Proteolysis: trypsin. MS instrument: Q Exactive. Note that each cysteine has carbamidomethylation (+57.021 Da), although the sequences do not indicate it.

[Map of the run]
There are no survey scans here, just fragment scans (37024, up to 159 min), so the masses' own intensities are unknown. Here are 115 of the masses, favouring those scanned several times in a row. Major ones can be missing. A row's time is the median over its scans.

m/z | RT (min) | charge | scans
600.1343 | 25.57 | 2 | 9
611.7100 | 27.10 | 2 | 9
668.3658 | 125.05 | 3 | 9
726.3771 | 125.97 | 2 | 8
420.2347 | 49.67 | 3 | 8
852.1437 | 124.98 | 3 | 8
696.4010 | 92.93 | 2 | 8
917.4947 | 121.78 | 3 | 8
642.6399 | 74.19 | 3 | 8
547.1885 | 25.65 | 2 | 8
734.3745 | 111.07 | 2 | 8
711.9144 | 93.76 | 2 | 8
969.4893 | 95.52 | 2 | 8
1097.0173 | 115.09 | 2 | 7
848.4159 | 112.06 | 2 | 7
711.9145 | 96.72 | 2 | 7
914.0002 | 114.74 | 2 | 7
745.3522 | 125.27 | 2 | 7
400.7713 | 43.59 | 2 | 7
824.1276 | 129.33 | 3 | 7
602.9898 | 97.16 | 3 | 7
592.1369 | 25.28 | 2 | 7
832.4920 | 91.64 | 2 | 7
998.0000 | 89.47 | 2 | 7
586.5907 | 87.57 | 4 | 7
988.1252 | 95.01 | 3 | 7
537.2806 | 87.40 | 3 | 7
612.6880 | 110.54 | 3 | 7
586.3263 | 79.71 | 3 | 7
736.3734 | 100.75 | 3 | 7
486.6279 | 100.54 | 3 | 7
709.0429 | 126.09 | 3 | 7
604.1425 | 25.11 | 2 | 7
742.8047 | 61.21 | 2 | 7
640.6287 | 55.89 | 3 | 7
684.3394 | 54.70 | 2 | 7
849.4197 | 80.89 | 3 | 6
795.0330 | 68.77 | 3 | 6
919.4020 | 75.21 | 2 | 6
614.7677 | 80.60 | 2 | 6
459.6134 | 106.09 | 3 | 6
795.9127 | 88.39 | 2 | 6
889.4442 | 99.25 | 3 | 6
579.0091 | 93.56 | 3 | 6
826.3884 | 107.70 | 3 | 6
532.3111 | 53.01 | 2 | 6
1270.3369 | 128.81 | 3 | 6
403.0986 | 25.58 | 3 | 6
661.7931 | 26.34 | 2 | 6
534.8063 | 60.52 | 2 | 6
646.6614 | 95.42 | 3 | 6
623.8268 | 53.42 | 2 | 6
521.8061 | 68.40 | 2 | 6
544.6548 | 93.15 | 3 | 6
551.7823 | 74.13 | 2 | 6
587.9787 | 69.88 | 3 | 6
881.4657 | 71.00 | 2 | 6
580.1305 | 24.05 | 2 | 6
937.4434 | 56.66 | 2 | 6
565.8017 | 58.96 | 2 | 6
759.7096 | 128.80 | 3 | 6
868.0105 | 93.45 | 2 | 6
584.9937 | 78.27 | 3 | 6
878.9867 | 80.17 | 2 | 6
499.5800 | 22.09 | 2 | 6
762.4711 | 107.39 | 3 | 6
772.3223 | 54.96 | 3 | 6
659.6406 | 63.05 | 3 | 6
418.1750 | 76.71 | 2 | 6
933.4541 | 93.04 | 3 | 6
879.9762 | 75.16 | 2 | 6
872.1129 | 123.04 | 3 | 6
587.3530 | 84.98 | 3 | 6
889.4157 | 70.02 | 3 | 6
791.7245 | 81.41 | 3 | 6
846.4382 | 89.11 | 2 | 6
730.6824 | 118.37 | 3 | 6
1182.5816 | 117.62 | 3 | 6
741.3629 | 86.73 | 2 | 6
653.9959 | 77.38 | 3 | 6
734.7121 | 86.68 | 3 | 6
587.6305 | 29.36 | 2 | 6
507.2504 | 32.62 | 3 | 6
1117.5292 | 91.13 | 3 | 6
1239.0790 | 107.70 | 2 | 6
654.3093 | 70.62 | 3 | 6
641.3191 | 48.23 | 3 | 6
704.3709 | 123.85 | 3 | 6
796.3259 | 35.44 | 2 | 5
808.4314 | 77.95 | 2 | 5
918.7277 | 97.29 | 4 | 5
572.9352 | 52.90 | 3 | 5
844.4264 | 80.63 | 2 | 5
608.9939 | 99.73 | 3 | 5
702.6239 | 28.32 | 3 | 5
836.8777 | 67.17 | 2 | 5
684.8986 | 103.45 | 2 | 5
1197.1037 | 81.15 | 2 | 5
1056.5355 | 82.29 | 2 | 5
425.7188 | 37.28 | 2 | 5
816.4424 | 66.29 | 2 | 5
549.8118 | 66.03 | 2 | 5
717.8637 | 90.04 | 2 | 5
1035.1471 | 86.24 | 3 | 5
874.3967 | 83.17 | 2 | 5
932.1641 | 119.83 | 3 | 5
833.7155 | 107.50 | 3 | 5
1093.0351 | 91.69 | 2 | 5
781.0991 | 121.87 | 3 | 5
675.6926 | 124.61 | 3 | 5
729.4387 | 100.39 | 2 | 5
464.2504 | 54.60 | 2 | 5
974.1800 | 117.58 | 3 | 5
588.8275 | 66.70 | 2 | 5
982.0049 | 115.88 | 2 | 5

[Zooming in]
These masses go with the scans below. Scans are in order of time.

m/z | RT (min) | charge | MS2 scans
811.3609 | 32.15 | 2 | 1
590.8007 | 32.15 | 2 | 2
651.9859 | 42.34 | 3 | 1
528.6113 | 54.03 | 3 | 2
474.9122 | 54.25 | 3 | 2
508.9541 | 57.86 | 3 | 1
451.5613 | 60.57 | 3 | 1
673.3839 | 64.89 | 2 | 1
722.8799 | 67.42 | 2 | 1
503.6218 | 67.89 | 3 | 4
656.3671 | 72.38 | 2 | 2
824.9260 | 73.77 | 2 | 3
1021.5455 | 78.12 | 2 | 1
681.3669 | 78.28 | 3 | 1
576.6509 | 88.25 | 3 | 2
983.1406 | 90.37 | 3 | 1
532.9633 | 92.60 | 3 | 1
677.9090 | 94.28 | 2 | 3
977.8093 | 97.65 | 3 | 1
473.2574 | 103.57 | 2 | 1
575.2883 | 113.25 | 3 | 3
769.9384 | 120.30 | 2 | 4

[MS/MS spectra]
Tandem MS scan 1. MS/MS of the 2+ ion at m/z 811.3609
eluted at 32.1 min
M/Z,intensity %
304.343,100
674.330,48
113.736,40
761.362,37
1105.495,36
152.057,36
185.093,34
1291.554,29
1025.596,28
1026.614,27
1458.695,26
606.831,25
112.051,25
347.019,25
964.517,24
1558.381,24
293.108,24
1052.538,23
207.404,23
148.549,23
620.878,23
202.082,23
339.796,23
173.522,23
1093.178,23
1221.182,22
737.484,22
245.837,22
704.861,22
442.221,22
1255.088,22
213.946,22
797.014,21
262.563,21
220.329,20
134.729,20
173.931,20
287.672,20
Rank 1: AGTTGENTESPSMSPR (0.90)
Fragment matches: {"674.330": "y6", "761.362": "y7", "1105.495": "y10", "1291.554": "y12"}

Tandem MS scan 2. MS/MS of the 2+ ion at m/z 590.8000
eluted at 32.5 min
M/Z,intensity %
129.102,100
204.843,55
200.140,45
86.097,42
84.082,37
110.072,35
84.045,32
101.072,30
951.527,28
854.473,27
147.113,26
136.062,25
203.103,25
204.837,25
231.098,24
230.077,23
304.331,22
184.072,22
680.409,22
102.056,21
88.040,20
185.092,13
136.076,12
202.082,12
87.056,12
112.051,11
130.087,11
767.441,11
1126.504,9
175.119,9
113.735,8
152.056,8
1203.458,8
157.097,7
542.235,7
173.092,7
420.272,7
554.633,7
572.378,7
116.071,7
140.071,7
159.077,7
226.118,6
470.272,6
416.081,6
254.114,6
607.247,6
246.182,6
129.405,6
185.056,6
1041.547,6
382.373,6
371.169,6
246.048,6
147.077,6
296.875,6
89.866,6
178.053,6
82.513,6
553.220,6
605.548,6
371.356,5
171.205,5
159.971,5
Rank 1: NDPSSPLHSVK (0.99)
Fragment matches: {"84.082": "imm. K-NH3", "86.097": "imm. L/I", "87.056": "a1", "88.040": "imm. D", "110.072": "imm. H", "129.102": "y1-H2O", "130.087": "y1-NH3", "147.113": "y1", "202.082": "a2", "230.077": "b2", "246.182": "y2", "470.272": "y4", "680.409": "y6", "767.441": "y7", "854.473": "y8", "951.527": "y9"}

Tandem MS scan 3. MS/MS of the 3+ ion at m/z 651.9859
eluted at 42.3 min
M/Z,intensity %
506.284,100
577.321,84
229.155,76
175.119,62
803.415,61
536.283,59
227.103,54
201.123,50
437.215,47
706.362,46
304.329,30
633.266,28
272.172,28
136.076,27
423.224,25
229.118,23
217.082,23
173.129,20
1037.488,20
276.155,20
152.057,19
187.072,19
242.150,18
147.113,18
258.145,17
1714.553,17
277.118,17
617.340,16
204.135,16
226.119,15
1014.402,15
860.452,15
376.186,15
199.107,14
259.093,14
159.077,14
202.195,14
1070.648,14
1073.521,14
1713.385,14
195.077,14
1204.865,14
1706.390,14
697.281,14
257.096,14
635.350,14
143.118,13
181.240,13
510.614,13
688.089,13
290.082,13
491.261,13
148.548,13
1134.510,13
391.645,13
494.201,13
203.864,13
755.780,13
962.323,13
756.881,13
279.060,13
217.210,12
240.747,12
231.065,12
Rank 1: ADIHVVDTGENPEAPHPR (0.99)
Fragment matches: {"159.077": "a2", "175.119": "y1", "187.072": "b2", "272.172": "y2", "437.215": "b4", "506.284": "y4", "536.283": "b5", "577.321": "y5", "617.340": "b6-H2O", "635.350": "b6", "706.362": "y6", "803.415": "y7", "1037.488": "b10", "1134.510": "b11-NH3"}

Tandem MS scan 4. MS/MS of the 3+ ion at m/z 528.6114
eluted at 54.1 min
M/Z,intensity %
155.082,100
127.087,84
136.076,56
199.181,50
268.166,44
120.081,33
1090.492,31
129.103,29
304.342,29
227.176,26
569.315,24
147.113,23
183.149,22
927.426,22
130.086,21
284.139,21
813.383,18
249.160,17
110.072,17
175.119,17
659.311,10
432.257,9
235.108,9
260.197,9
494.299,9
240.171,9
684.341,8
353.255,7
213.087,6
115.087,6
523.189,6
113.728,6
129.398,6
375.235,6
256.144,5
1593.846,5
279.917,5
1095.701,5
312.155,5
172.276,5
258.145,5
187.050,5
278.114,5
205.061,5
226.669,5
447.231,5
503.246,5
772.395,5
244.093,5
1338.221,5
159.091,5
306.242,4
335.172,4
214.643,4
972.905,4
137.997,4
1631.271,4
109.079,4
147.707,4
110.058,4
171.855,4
Rank 1: GPLIIYNEDHGVTR (0.99)
Fragment matches: {"110.072": "imm. H", "127.087": "a2", "136.076": "imm. Y", "155.082": "b2", "175.119": "y1", "199.181": "int. LI-CO", "227.176": "int. LI", "240.171": "a3", "244.093": "int. NE", "258.145": "int. GVT", "268.166": "b3", "278.114": "int. YN", "375.235": "y3", "432.257": "y4", "569.315": "y5", "684.341": "y6", "813.383": "y7", "927.426": "y8", "1090.492": "y9"}

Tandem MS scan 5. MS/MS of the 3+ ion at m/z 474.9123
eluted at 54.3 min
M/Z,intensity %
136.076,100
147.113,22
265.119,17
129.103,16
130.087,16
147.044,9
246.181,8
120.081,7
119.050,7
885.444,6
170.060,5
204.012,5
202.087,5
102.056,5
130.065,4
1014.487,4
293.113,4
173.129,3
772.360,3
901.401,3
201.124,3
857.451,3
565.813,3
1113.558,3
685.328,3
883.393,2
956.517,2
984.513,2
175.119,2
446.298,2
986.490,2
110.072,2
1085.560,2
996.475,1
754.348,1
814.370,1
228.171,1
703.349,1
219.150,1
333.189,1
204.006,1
Rank 1: YEGNRDLESLVK (0.90)
Fragment matches: {"102.056": "imm. E", "129.103": "y1-H2O", "130.087": "y1-NH3", "136.076": "imm. Y", "147.113": "y1", "173.129": "int. SL-CO", "201.124": "int. SL", "228.171": "y2-H2O", "246.181": "y2", "265.119": "a2", "293.113": "b2", "446.298": "y4", "565.813": "y10(2+)"}

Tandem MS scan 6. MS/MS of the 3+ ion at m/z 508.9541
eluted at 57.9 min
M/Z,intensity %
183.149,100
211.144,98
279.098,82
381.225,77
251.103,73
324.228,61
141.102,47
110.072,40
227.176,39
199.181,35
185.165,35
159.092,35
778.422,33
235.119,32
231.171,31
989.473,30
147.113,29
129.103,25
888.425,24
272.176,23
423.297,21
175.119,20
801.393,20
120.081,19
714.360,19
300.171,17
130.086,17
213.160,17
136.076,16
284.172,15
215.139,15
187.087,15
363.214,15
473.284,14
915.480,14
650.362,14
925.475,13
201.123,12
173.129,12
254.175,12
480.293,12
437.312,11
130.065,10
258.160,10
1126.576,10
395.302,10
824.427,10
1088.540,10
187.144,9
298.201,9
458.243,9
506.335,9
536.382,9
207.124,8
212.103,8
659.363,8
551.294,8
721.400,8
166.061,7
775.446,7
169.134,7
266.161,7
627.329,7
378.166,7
Rank 1: IPLLVTSSSM(+15.99)VPHK (0.99)
Fragment matches: {"110.072": "imm. H", "129.103": "y1-H2O", "130.086": "y1-NH3", "147.113": "y1", "183.149": "a2", "211.144": "b2", "266.161": "y2-H2O", "284.172": "y2", "324.228": "b3", "363.214": "y3-H2O", "381.225": "y3", "423.297": "int. PLLV", "437.312": "b4", "480.293": "y4", "536.382": "b5", "627.329": "y5", "650.362": "y6-CH4SO", "714.360": "y6", "801.393": "y7", "824.427": "y8-CH4SO", "888.425": "y8", "925.475": "y9-CH4SO", "989.473": "y9", "1088.540": "y10"}

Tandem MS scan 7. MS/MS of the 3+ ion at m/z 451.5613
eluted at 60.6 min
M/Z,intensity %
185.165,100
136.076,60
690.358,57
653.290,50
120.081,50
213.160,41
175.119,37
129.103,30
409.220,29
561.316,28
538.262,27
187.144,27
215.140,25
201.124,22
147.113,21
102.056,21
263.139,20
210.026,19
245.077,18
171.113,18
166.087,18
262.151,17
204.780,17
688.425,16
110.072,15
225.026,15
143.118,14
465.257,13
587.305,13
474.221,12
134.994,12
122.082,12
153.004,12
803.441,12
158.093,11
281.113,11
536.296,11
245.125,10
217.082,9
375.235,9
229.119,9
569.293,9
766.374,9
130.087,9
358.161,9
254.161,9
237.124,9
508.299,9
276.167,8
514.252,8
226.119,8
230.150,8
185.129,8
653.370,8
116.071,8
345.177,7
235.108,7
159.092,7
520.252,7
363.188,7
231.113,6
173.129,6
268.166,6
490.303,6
Rank 1: TKDEILDEFSR (0.99)
Fragment matches: {"102.056": "imm. E", "120.081": "imm. F", "158.093": "y1-NH3", "175.119": "y1", "230.150": "b2", "245.125": "y2-NH3", "262.151": "y2", "345.177": "b3", "358.161": "int. DEI", "409.220": "y3", "474.221": "b4", "520.252": "y4-H2O", "538.262": "y4", "569.293": "b5-H2O", "587.305": "b5", "653.290": "y5", "766.374": "y6"}

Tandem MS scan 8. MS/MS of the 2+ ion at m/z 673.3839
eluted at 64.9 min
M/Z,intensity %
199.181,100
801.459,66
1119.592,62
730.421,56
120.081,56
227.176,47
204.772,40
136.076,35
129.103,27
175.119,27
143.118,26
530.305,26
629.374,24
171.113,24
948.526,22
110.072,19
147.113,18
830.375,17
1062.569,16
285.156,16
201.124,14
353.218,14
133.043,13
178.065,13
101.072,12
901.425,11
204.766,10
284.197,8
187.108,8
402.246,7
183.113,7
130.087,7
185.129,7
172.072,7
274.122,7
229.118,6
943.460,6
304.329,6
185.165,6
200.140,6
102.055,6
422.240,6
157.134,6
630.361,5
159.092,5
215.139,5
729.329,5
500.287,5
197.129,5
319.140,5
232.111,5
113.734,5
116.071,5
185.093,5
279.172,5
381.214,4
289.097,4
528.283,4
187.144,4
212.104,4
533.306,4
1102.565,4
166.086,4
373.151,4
Rank 1: LLGNFATVQQVR (0.99)
Fragment matches: {"101.072": "imm. Q", "120.081": "imm. F", "143.118": "int. LG-CO", "171.113": "int. LG", "172.072": "int. GN", "175.119": "y1", "183.113": "int. TV-H2O", "199.181": "a2", "201.124": "int. TV", "227.176": "b2", "284.197": "b3", "285.156": "int. LGN", "319.140": "int. GNF", "381.214": "b4-NH3", "402.246": "y3", "528.283": "b5-NH3", "530.305": "y4", "629.374": "y5", "730.421": "y6", "801.459": "y7", "948.526": "y8", "1062.569": "y9", "1102.565": "y10-NH3", "1119.592": "y10"}

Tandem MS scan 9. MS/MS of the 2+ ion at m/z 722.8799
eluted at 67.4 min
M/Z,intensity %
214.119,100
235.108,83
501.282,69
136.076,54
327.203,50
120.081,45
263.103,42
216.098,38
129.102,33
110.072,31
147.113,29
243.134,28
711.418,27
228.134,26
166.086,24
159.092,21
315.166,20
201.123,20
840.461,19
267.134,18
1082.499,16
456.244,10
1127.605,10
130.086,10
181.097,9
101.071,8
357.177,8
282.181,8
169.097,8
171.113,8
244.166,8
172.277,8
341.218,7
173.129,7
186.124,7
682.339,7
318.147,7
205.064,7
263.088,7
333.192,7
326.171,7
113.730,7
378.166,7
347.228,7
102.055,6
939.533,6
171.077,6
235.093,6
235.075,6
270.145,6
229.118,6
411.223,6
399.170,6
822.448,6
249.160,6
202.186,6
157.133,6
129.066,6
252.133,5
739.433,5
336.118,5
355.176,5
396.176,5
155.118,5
Rank 1: LGM(+15.99)STVEPLPAWK (0.99)
Fragment matches: {"102.055": "imm. E", "129.102": "y1-H2O", "130.086": "y1-NH3", "147.113": "y1", "159.092": "imm. W", "171.113": "b2", "282.181": "int. LPA", "318.147": "b3", "326.171": "int. VEP", "333.192": "y2", "355.176": "int. PAW", "501.282": "y4", "711.418": "y6", "822.448": "y7-H2O", "840.461": "y7", "939.533": "y8", "1127.605": "y10"}

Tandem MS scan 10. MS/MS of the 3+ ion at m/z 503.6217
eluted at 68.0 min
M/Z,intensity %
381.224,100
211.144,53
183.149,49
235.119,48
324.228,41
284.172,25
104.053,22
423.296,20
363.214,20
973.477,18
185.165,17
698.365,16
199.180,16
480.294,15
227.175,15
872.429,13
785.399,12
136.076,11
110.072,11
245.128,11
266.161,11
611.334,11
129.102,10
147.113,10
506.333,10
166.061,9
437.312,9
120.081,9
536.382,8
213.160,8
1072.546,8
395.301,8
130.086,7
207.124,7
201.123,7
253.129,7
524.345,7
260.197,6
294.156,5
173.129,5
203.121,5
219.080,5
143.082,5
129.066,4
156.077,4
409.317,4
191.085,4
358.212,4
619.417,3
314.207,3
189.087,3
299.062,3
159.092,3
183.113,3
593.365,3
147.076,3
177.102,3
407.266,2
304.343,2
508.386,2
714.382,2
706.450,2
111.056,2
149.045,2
Relative to scan 6, the neutral mass is about 16.00 Da lighter. Recurring here: that scan's b2, b3, b4, b5, y1, y2, y3 and y4. Shifted by that mass: scan 6's y5 to 611.334, y6 to 698.365, y7 to 785.399, y8 to 872.429, y9 to 973.477.
Rank 1: IPLLVTSSSMVPHK (0.99)
Fragment matches: {"104.053": "imm. M", "110.072": "imm. H", "129.102": "y1-H2O", "130.086": "y1-NH3", "147.113": "y1", "173.129": "int. VT-CO", "183.113": "int. VT-H2O", "183.149": "a2", "185.165": "int. LV-CO", "189.087": "int. TS", "191.085": "int. SM-CO", "199.180": "int. LL-CO", "201.123": "int. VT", "207.124": "int. PH-CO", "211.144": "b2", "213.160": "int. LV", "219.080": "int. SM", "227.175": "int. LL", "235.119": "int. PH", "266.161": "y2-H2O", "284.172": "y2", "314.207": "int. LVT", "324.228": "b3", "363.214": "y3-H2O", "381.224": "y3", "409.317": "a4", "423.296": "int. PLLV", "437.312": "b4", "480.294": "y4", "508.386": "a5", "524.345": "int. PLLVT", "536.382": "b5", "611.334": "y5", "619.417": "b6-H2O", "698.365": "y6", "706.450": "b7-H2O", "785.399": "y7", "872.429": "y8", "973.477": "y9", "1072.546": "y10"}

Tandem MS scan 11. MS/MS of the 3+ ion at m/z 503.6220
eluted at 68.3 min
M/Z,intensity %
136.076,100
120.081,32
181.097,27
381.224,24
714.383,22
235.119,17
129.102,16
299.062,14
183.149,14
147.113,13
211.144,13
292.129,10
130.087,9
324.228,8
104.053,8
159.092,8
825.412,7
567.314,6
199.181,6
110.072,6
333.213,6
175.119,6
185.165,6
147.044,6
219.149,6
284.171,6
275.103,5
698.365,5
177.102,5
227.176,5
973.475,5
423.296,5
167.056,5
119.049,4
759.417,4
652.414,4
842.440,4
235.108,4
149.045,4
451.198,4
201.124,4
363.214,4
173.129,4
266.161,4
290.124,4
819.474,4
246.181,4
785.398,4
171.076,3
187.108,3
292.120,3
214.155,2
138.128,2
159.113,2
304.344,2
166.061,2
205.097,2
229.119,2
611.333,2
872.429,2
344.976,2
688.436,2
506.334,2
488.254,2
The same precursor as scan 10 and at about the same time. Shared peaks include that scan's y1, y2, y3, y5, y6, y7, y8 and y9.
Rank 1: IPLLVTSSSMVPHK (0.99)
Fragment matches: {"104.053": "imm. M", "110.072": "imm. H", "129.102": "y1-H2O", "130.087": "y1-NH3", "147.113": "y1", "183.149": "a2", "211.144": "b2", "266.161": "y2-H2O", "284.171": "y2", "324.228": "b3", "363.214": "y3-H2O", "381.224": "y3", "423.296": "int. PLLV", "611.333": "y5", "698.365": "y6", "785.398": "y7", "872.429": "y8", "973.475": "y9"}

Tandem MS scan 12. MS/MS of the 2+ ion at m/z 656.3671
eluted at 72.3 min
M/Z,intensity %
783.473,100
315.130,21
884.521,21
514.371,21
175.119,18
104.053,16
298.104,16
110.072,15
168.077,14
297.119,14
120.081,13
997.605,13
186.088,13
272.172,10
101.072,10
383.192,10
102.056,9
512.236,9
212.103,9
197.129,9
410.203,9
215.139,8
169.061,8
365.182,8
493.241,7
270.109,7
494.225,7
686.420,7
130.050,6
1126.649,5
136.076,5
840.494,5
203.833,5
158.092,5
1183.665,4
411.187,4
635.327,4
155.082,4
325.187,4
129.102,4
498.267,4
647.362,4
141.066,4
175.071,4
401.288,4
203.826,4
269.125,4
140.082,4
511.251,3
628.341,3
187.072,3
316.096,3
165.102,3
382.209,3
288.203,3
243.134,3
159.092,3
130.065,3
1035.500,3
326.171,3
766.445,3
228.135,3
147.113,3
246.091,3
Rank 1: QGELTPGDIILR (0.99)
Fragment matches: {"101.072": "a1", "102.056": "imm. E", "155.082": "int. PG", "158.092": "a2", "168.077": "b2-H2O", "169.061": "b2-NH3", "175.119": "y1", "186.088": "b2", "187.072": "int. GE", "197.129": "int. LT-H2O", "215.139": "int. LT", "243.134": "int. EL", "270.109": "int. PGD", "288.203": "y2", "297.119": "b3-H2O", "298.104": "b3-NH3", "315.130": "b3", "383.192": "int. PGDI", "401.288": "y3", "410.203": "b4-H2O", "411.187": "b4-NH3", "511.251": "b5-H2O", "512.236": "b5-NH3", "514.371": "y4", "647.362": "precursor-H2O(2+)", "686.420": "y6", "766.445": "y7-NH3", "783.473": "y7", "884.521": "y8", "997.605": "y9", "1126.649": "y10", "1183.665": "y11"}

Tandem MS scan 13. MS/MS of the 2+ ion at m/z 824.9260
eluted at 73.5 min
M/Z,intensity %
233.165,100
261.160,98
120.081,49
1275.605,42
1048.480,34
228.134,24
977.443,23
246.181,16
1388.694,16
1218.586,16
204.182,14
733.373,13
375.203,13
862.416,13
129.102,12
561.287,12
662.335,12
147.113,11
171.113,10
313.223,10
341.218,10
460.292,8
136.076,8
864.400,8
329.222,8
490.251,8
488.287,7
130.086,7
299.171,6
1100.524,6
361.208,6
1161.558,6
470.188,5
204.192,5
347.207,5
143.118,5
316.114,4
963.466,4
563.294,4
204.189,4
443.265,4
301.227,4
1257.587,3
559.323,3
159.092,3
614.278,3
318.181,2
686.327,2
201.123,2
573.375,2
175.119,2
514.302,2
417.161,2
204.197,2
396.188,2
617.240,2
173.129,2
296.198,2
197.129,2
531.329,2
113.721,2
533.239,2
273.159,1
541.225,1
Rank 1: IFIGGLADEATAEDVK (0.99)
Fragment matches: {"120.081": "imm. F", "129.102": "y1-H2O", "130.086": "y1-NH3", "143.118": "int. IG-CO", "147.113": "y1", "171.113": "int. IG", "228.134": "int. IGG", "233.165": "a2", "246.181": "y2", "261.160": "b2", "299.171": "int. GGLA", "316.114": "int. ADE", "318.181": "int. FIG", "341.218": "int. IGGL", "361.208": "y3", "375.203": "int. FIGG", "417.161": "int. DEAT", "460.292": "a5", "488.287": "b5", "490.251": "y4", "561.287": "y5", "662.335": "y6", "733.373": "y7", "862.416": "y8", "977.443": "y9", "1048.480": "y10", "1161.558": "y11", "1218.586": "y12", "1257.587": "y13-H2O", "1275.605": "y13", "1388.694": "y14"}

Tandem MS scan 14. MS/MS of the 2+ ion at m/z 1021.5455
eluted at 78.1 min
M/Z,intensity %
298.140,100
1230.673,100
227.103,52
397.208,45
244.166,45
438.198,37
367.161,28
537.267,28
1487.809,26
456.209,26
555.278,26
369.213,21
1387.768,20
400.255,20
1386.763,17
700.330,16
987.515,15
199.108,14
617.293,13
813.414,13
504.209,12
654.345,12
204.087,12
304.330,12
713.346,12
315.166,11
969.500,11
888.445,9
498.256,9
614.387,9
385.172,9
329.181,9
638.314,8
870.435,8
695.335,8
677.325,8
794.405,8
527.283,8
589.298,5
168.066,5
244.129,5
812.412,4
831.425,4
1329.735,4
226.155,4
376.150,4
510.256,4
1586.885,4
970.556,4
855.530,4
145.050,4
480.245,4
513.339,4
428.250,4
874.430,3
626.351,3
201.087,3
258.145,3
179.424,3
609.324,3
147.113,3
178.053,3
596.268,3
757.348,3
Rank 1: SAPEAVTGVPYDQLTIGVPK (0.99)
Fragment matches: {"147.113": "y1", "199.108": "int. PE-CO", "201.087": "int. EA", "226.155": "y2-H2O", "227.103": "int. PE", "244.166": "y2", "258.145": "int. VTG", "298.140": "int. APE", "329.181": "int. AVTG", "367.161": "b4-H2O", "376.150": "int. PYD", "385.172": "b4", "397.208": "int. PEAV", "400.255": "y4", "438.198": "b5-H2O", "456.209": "b5", "498.256": "int. PEAVT", "504.209": "int. PYDQ", "513.339": "y5", "527.283": "a6", "537.267": "b6-H2O", "555.278": "b6", "614.387": "y6", "617.293": "int. PYDQL", "638.314": "b7-H2O", "695.335": "b8-H2O", "713.346": "b8", "794.405": "b9-H2O", "812.412": "b9", "855.530": "y8", "970.556": "y9", "1230.673": "y11", "1329.735": "y12", "1386.763": "y13", "1387.768": "y13 13C", "1487.809": "y14", "1586.885": "y15"}

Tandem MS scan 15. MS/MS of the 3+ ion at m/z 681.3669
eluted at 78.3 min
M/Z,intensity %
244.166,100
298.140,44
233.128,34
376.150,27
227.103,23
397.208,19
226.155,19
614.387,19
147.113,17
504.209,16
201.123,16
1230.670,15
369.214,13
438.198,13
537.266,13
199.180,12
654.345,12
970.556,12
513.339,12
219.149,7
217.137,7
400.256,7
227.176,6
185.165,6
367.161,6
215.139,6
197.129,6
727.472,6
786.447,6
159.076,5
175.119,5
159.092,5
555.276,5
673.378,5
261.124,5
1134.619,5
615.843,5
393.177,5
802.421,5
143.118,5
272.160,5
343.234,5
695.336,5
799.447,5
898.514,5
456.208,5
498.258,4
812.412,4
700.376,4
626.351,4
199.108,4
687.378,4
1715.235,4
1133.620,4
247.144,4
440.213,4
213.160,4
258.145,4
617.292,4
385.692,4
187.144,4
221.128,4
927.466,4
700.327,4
The same neutral mass as scan 14, in a different charge state and at about the same time. Shared peaks include scan 14's b9, y1, y2, y4, y5, y6, y9 and y11.
Rank 1: SAPEAVTGVPYDQLTIGVPK (0.99)
Fragment matches: {"147.113": "y1", "159.076": "b2", "226.155": "y2-H2O", "244.166": "y2", "258.145": "int. VTG", "272.160": "int. AVT", "298.140": "int. APE", "343.234": "y3", "367.161": "b4-H2O", "376.150": "int. PYD", "397.208": "int. PEAV", "400.256": "y4", "438.198": "b5-H2O", "456.208": "b5", "498.258": "int. PEAVT", "504.209": "int. PYDQ", "513.339": "y5", "537.266": "b6-H2O", "555.276": "b6", "614.387": "y6", "615.843": "y11(2+)", "617.292": "int. PYDQL", "695.336": "b8-H2O", "727.472": "y7", "812.412": "b9", "970.556": "y9", "1133.620": "y10", "1134.619": "y10 13C", "1230.670": "y11"}
Probable co-eluting peptide: DRIPFAVVGSNTVLEVNGR, 3+, precursor 681.71. Ions: y1 175.119, y6 687.378, b6 700.376, y7 786.447, b7 799.447, b8 898.514

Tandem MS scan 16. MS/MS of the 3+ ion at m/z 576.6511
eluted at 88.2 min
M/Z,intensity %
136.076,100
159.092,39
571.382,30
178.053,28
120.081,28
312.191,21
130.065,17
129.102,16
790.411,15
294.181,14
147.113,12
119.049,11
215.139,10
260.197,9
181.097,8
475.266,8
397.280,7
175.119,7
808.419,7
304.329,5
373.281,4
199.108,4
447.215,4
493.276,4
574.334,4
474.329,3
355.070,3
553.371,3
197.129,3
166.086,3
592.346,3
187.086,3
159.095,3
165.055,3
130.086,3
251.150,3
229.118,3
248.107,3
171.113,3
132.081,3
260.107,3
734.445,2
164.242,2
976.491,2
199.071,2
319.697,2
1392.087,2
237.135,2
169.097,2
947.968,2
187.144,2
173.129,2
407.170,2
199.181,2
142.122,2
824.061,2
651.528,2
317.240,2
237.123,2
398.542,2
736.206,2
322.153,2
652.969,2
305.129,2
Rank 1: ELLHVTDWYPTLIK (0.99)
Fragment matches: {"129.102": "y1-H2O", "130.086": "y1-NH3", "136.076": "imm. Y", "147.113": "y1", "159.092": "imm. W", "171.113": "int. PT-CO", "181.097": "int. PT-H2O", "187.144": "y3(2+)", "199.108": "int. PT", "215.139": "a2", "237.135": "int. HV", "251.150": "int. LH", "260.197": "y2", "294.181": "int. PTL-H2O", "312.191": "int. PTL", "373.281": "y3", "474.329": "y4", "475.266": "b4-H2O", "493.276": "b4", "553.371": "y5-H2O", "571.382": "y5", "574.334": "b5-H2O", "592.346": "b5", "734.445": "y6", "790.411": "b7-H2O", "808.419": "b7", "976.491": "b8-H2O"}

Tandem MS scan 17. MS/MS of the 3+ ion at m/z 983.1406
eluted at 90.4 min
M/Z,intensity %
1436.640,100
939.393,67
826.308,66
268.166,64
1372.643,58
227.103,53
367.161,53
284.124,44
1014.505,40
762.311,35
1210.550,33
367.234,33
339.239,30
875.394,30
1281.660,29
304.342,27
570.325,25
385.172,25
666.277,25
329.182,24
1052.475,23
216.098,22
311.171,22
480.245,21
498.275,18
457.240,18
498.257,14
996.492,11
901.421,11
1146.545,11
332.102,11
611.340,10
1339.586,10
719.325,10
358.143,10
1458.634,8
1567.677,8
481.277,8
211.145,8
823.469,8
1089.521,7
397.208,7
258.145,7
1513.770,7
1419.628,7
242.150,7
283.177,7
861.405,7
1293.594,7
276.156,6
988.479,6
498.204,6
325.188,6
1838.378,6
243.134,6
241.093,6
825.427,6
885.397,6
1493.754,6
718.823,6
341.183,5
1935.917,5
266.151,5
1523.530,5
Rank 1: GASLQIGNCLPIGVMPEGTIICNM(+15.99)EEK (0.99)
Fragment matches: {"211.145": "int. LP", "216.098": "b3", "227.103": "int. PE", "242.150": "int. LQ", "258.145": "y2-H2O", "268.166": "int. PIG", "276.156": "y2", "284.124": "int. PEG", "311.171": "b4-H2O", "329.182": "b4", "332.102": "int. GNC", "358.143": "int. MPE", "367.234": "int. PIGV", "385.172": "int. PEGT", "457.240": "b5", "498.257": "int. PEGTI", "498.275": "int. PIGVM", "570.325": "b6", "611.340": "int. PEGTII", "666.277": "y5", "718.823": "y12(2+)", "719.325": "y12(2+) 13C", "762.311": "y6-CH4SO", "826.308": "y6", "875.394": "y7-CH4SO", "901.421": "b9", "939.393": "y7", "988.479": "y8-CH4SO", "996.492": "b10-H2O", "1014.505": "b10", "1052.475": "y8", "1089.521": "y9-CH4SO", "1146.545": "y10-CH4SO", "1210.550": "y10", "1281.660": "b13", "1339.586": "y11", "1372.643": "y12-CH4SO", "1436.640": "y12", "1493.754": "b15-H2O", "1567.677": "y13"}

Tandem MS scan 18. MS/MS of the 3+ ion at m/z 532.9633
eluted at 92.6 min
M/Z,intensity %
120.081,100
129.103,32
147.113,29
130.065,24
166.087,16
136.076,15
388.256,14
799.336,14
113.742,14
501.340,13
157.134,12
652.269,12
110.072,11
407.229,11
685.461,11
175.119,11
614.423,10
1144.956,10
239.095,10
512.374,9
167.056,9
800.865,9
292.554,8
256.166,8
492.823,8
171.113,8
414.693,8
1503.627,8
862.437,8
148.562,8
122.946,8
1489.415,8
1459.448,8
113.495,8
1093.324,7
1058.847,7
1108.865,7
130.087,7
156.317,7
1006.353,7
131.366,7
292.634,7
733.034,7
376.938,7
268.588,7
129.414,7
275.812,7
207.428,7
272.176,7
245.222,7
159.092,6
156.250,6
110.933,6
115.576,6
Rank 1: AGEHEGAFLAILAAVK (0.90)
Fragment matches: {"110.072": "imm. H", "120.081": "imm. F", "129.103": "y1-H2O", "130.087": "y1-NH3", "147.113": "y1", "256.166": "int. LAA", "388.256": "y4", "501.340": "y5", "614.423": "y6", "652.269": "b7", "685.461": "y7", "799.336": "b8"}

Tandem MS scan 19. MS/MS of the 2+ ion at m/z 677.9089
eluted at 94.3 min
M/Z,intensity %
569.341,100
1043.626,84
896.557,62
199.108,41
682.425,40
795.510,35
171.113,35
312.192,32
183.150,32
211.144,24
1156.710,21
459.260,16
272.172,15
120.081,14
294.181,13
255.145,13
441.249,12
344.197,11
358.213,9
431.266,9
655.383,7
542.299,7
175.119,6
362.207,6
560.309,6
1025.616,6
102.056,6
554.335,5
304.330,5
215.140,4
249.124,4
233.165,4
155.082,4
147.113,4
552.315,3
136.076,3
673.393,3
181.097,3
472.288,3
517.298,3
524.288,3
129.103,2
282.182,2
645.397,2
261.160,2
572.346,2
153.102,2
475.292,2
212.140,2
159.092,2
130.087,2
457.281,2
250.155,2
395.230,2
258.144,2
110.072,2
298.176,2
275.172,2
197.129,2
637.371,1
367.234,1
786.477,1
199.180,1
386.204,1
Rank 1: TPIFTLIPSIPR (0.99)
Fragment matches: {"120.081": "imm. F", "171.113": "a2", "175.119": "y1", "181.097": "b2-H2O", "183.150": "int. PI-CO", "197.129": "int. TL-H2O", "199.108": "b2", "211.144": "int. PI", "215.140": "int. TL", "233.165": "int. IF-CO", "249.124": "int. FT", "255.145": "y2-NH3", "261.160": "int. IF", "272.172": "y2", "294.181": "b3-H2O", "298.176": "int. IPS", "312.192": "b3", "344.197": "int. IFT-H2O", "358.213": "int. PIF", "362.207": "int. IFT", "395.230": "int. PSIP", "431.266": "a4", "441.249": "b4-H2O", "459.260": "b4", "472.288": "y4", "475.292": "int. IFTL", "542.299": "b5-H2O", "552.315": "y5-NH3", "560.309": "b5", "569.341": "y5", "572.346": "int. PIFTL", "645.397": "a6", "655.383": "b6-H2O", "673.393": "b6", "682.425": "y6", "786.477": "b7", "795.510": "y7", "896.557": "y8", "1025.616": "y9-H2O", "1043.626": "y9", "1156.710": "y10"}

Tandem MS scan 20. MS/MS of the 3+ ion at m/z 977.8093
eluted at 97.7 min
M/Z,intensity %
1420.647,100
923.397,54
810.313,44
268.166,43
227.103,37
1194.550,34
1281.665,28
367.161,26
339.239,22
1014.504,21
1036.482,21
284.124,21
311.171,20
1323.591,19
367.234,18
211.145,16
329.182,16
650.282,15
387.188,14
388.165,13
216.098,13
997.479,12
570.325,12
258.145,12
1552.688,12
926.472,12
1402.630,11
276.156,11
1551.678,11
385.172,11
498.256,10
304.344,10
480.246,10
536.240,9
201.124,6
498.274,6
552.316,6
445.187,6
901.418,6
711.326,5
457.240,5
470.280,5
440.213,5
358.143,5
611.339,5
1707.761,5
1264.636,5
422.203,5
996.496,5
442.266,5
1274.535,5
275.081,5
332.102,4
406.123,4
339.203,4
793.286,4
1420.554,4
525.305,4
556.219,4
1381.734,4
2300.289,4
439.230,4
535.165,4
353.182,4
Against scan 17, the neutral mass is about 15.99 Da lighter. Recurring here: that scan's b3, b4, b5, b6, b9, b10, b13 and y2. Moved by the same mass: scan 17's y5 to 650.282, y6 to 810.313, y7 to 923.397, y8 to 1036.482, y10 to 1194.550.
Rank 1: GASLQIGNCLPIGVMPEGTIICNMEEK (0.99)
Fragment matches: {"201.124": "int. SL", "211.145": "int. LP", "216.098": "b3", "227.103": "int. PE", "258.145": "y2-H2O", "268.166": "int. PIG", "275.081": "int. NC", "276.156": "y2", "284.124": "int. PEG", "311.171": "b4-H2O", "329.182": "b4", "332.102": "int. GNC", "358.143": "int. MPE", "367.234": "int. PIGV", "385.172": "int. PEGT", "387.188": "y3-H2O", "388.165": "int. NCL", "406.123": "int. CNM", "439.230": "b5-H2O", "440.213": "b5-NH3", "442.266": "int. SLQI", "445.187": "int. IGNC", "457.240": "b5", "498.256": "int. PEGTI", "498.274": "int. PIGVM", "535.165": "int. CNME", "536.240": "y4", "552.316": "b6-H2O", "570.325": "b6", "611.339": "int. PEGTII", "650.282": "y5", "793.286": "y6-NH3", "810.313": "y6", "901.418": "b9", "923.397": "y7", "996.496": "b10-H2O", "997.479": "b10-NH3", "1014.504": "b10", "1036.482": "y8", "1194.550": "y10", "1264.636": "b13-NH3", "1281.665": "b13", "1323.591": "y11", "1402.630": "y12-H2O", "1420.647": "y12", "1551.678": "y13", "1552.688": "y13 13C", "1707.761": "y15"}

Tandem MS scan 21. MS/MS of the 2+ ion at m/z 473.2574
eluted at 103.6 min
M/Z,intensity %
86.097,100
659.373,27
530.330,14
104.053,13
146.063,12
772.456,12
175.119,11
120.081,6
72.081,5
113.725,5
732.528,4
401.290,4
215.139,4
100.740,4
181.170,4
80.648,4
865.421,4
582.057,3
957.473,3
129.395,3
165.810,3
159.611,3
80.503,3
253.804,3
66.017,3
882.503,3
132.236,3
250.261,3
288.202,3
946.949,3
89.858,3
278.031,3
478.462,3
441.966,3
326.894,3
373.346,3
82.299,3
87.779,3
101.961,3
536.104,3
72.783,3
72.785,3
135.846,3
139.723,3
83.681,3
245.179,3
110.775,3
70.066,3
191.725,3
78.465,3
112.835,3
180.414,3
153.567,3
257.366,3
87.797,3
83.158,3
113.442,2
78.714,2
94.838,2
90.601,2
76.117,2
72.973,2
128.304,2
Rank 1: (+42.01)-MLEELLR (0.25); or (+42.01)-MLEELIR (0.25); or (+42.01)-MIEEILR (0.25); or (+42.01)-MIEELLR (0.25)
Fragment matches (top candidate): {"86.097": "imm. L/I", "104.053": "imm. M", "146.063": "a1", "175.119": "y1", "288.202": "y2", "401.290": "y3", "530.330": "y4", "659.373": "y5", "772.456": "y6"}

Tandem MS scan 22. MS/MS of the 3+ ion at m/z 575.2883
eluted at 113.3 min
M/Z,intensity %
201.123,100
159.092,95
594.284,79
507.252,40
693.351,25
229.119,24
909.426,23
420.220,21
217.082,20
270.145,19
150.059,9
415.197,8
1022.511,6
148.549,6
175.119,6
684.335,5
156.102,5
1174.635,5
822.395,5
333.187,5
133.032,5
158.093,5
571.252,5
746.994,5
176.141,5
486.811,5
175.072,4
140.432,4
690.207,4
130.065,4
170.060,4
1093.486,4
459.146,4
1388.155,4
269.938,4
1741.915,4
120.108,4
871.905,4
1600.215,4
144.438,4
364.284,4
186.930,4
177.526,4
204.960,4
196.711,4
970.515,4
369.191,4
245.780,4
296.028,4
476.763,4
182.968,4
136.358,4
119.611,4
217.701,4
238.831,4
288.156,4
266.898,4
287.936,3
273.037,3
Rank 1: DLWSSILSEVSSSASR (0.99)
Fragment matches: {"158.093": "y1-NH3", "159.092": "imm. W", "175.072": "int. SS", "175.119": "y1", "201.123": "a2", "217.082": "int. SE", "229.119": "b2", "270.145": "int. SSI-H2O", "288.156": "int. SSI", "333.187": "y3", "415.197": "b3", "420.220": "y4", "507.252": "y5", "571.252": "b5-H2O", "594.284": "y6", "684.335": "b6-H2O", "693.351": "y7", "822.395": "y8", "909.426": "y9", "1022.511": "y10"}

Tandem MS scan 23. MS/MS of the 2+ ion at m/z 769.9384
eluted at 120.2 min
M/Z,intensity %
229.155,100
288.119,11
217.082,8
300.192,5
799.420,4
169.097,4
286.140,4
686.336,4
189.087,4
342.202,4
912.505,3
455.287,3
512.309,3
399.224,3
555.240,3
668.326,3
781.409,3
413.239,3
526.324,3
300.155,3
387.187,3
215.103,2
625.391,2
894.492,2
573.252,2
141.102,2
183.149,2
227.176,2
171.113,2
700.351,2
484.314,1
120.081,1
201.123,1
Rank 1: SEAVADLLLLDVAPL (0.99)
Fragment matches: {"141.102": "int. AP-CO", "169.097": "int. AP", "171.113": "int. AV", "189.087": "a2", "215.103": "int. DV", "217.082": "b2", "227.176": "int. LL", "229.155": "y2", "286.140": "int. VAD", "288.119": "b3", "300.155": "int. EAV", "300.192": "y3", "342.202": "int. DLL", "387.187": "b4", "399.224": "int. VADL", "413.239": "int. ADLL", "455.287": "int. DLLL", "555.240": "b6-H2O", "573.252": "b6", "668.326": "b7-H2O", "686.336": "b7", "781.409": "b8-H2O", "799.420": "b8", "894.492": "b9-H2O", "912.505": "b9"}

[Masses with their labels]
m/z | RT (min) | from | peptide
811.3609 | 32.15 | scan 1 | AGTTGENTESPSMSPR
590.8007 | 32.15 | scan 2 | NDPSSPLHSVK
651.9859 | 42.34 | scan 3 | ADIHVVDTGENPEAPHPR
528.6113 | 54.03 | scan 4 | GPLIIYNEDHGVTR
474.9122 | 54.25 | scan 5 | YEGNRDLESLVK
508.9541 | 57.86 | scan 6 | IPLLVTSSSM(+15.99)VPHK
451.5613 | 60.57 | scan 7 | TKDEILDEFSR
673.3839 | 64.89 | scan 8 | LLGNFATVQQVR
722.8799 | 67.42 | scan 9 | LGM(+15.99)STVEPLPAWK
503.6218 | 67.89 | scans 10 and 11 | IPLLVTSSSMVPHK
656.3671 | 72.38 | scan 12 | QGELTPGDIILR
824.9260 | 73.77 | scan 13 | IFIGGLADEATAEDVK
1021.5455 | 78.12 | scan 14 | SAPEAVTGVPYDQLTIGVPK
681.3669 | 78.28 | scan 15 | SAPEAVTGVPYDQLTIGVPK
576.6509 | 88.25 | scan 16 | ELLHVTDWYPTLIK
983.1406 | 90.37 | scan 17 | GASLQIGNCLPIGVMPEGTIICNM(+15.99)EEK
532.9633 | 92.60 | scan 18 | AGEHEGAFLAILAAVK
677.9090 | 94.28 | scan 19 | TPIFTLIPSIPR
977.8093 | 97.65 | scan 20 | GASLQIGNCLPIGVMPEGTIICNMEEK
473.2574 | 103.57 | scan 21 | (+42.01)-MLEELLR (I or L uncertain)
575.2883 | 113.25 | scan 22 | DLWSSILSEVSSSASR
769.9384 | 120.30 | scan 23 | SEAVADLLLLDVAPL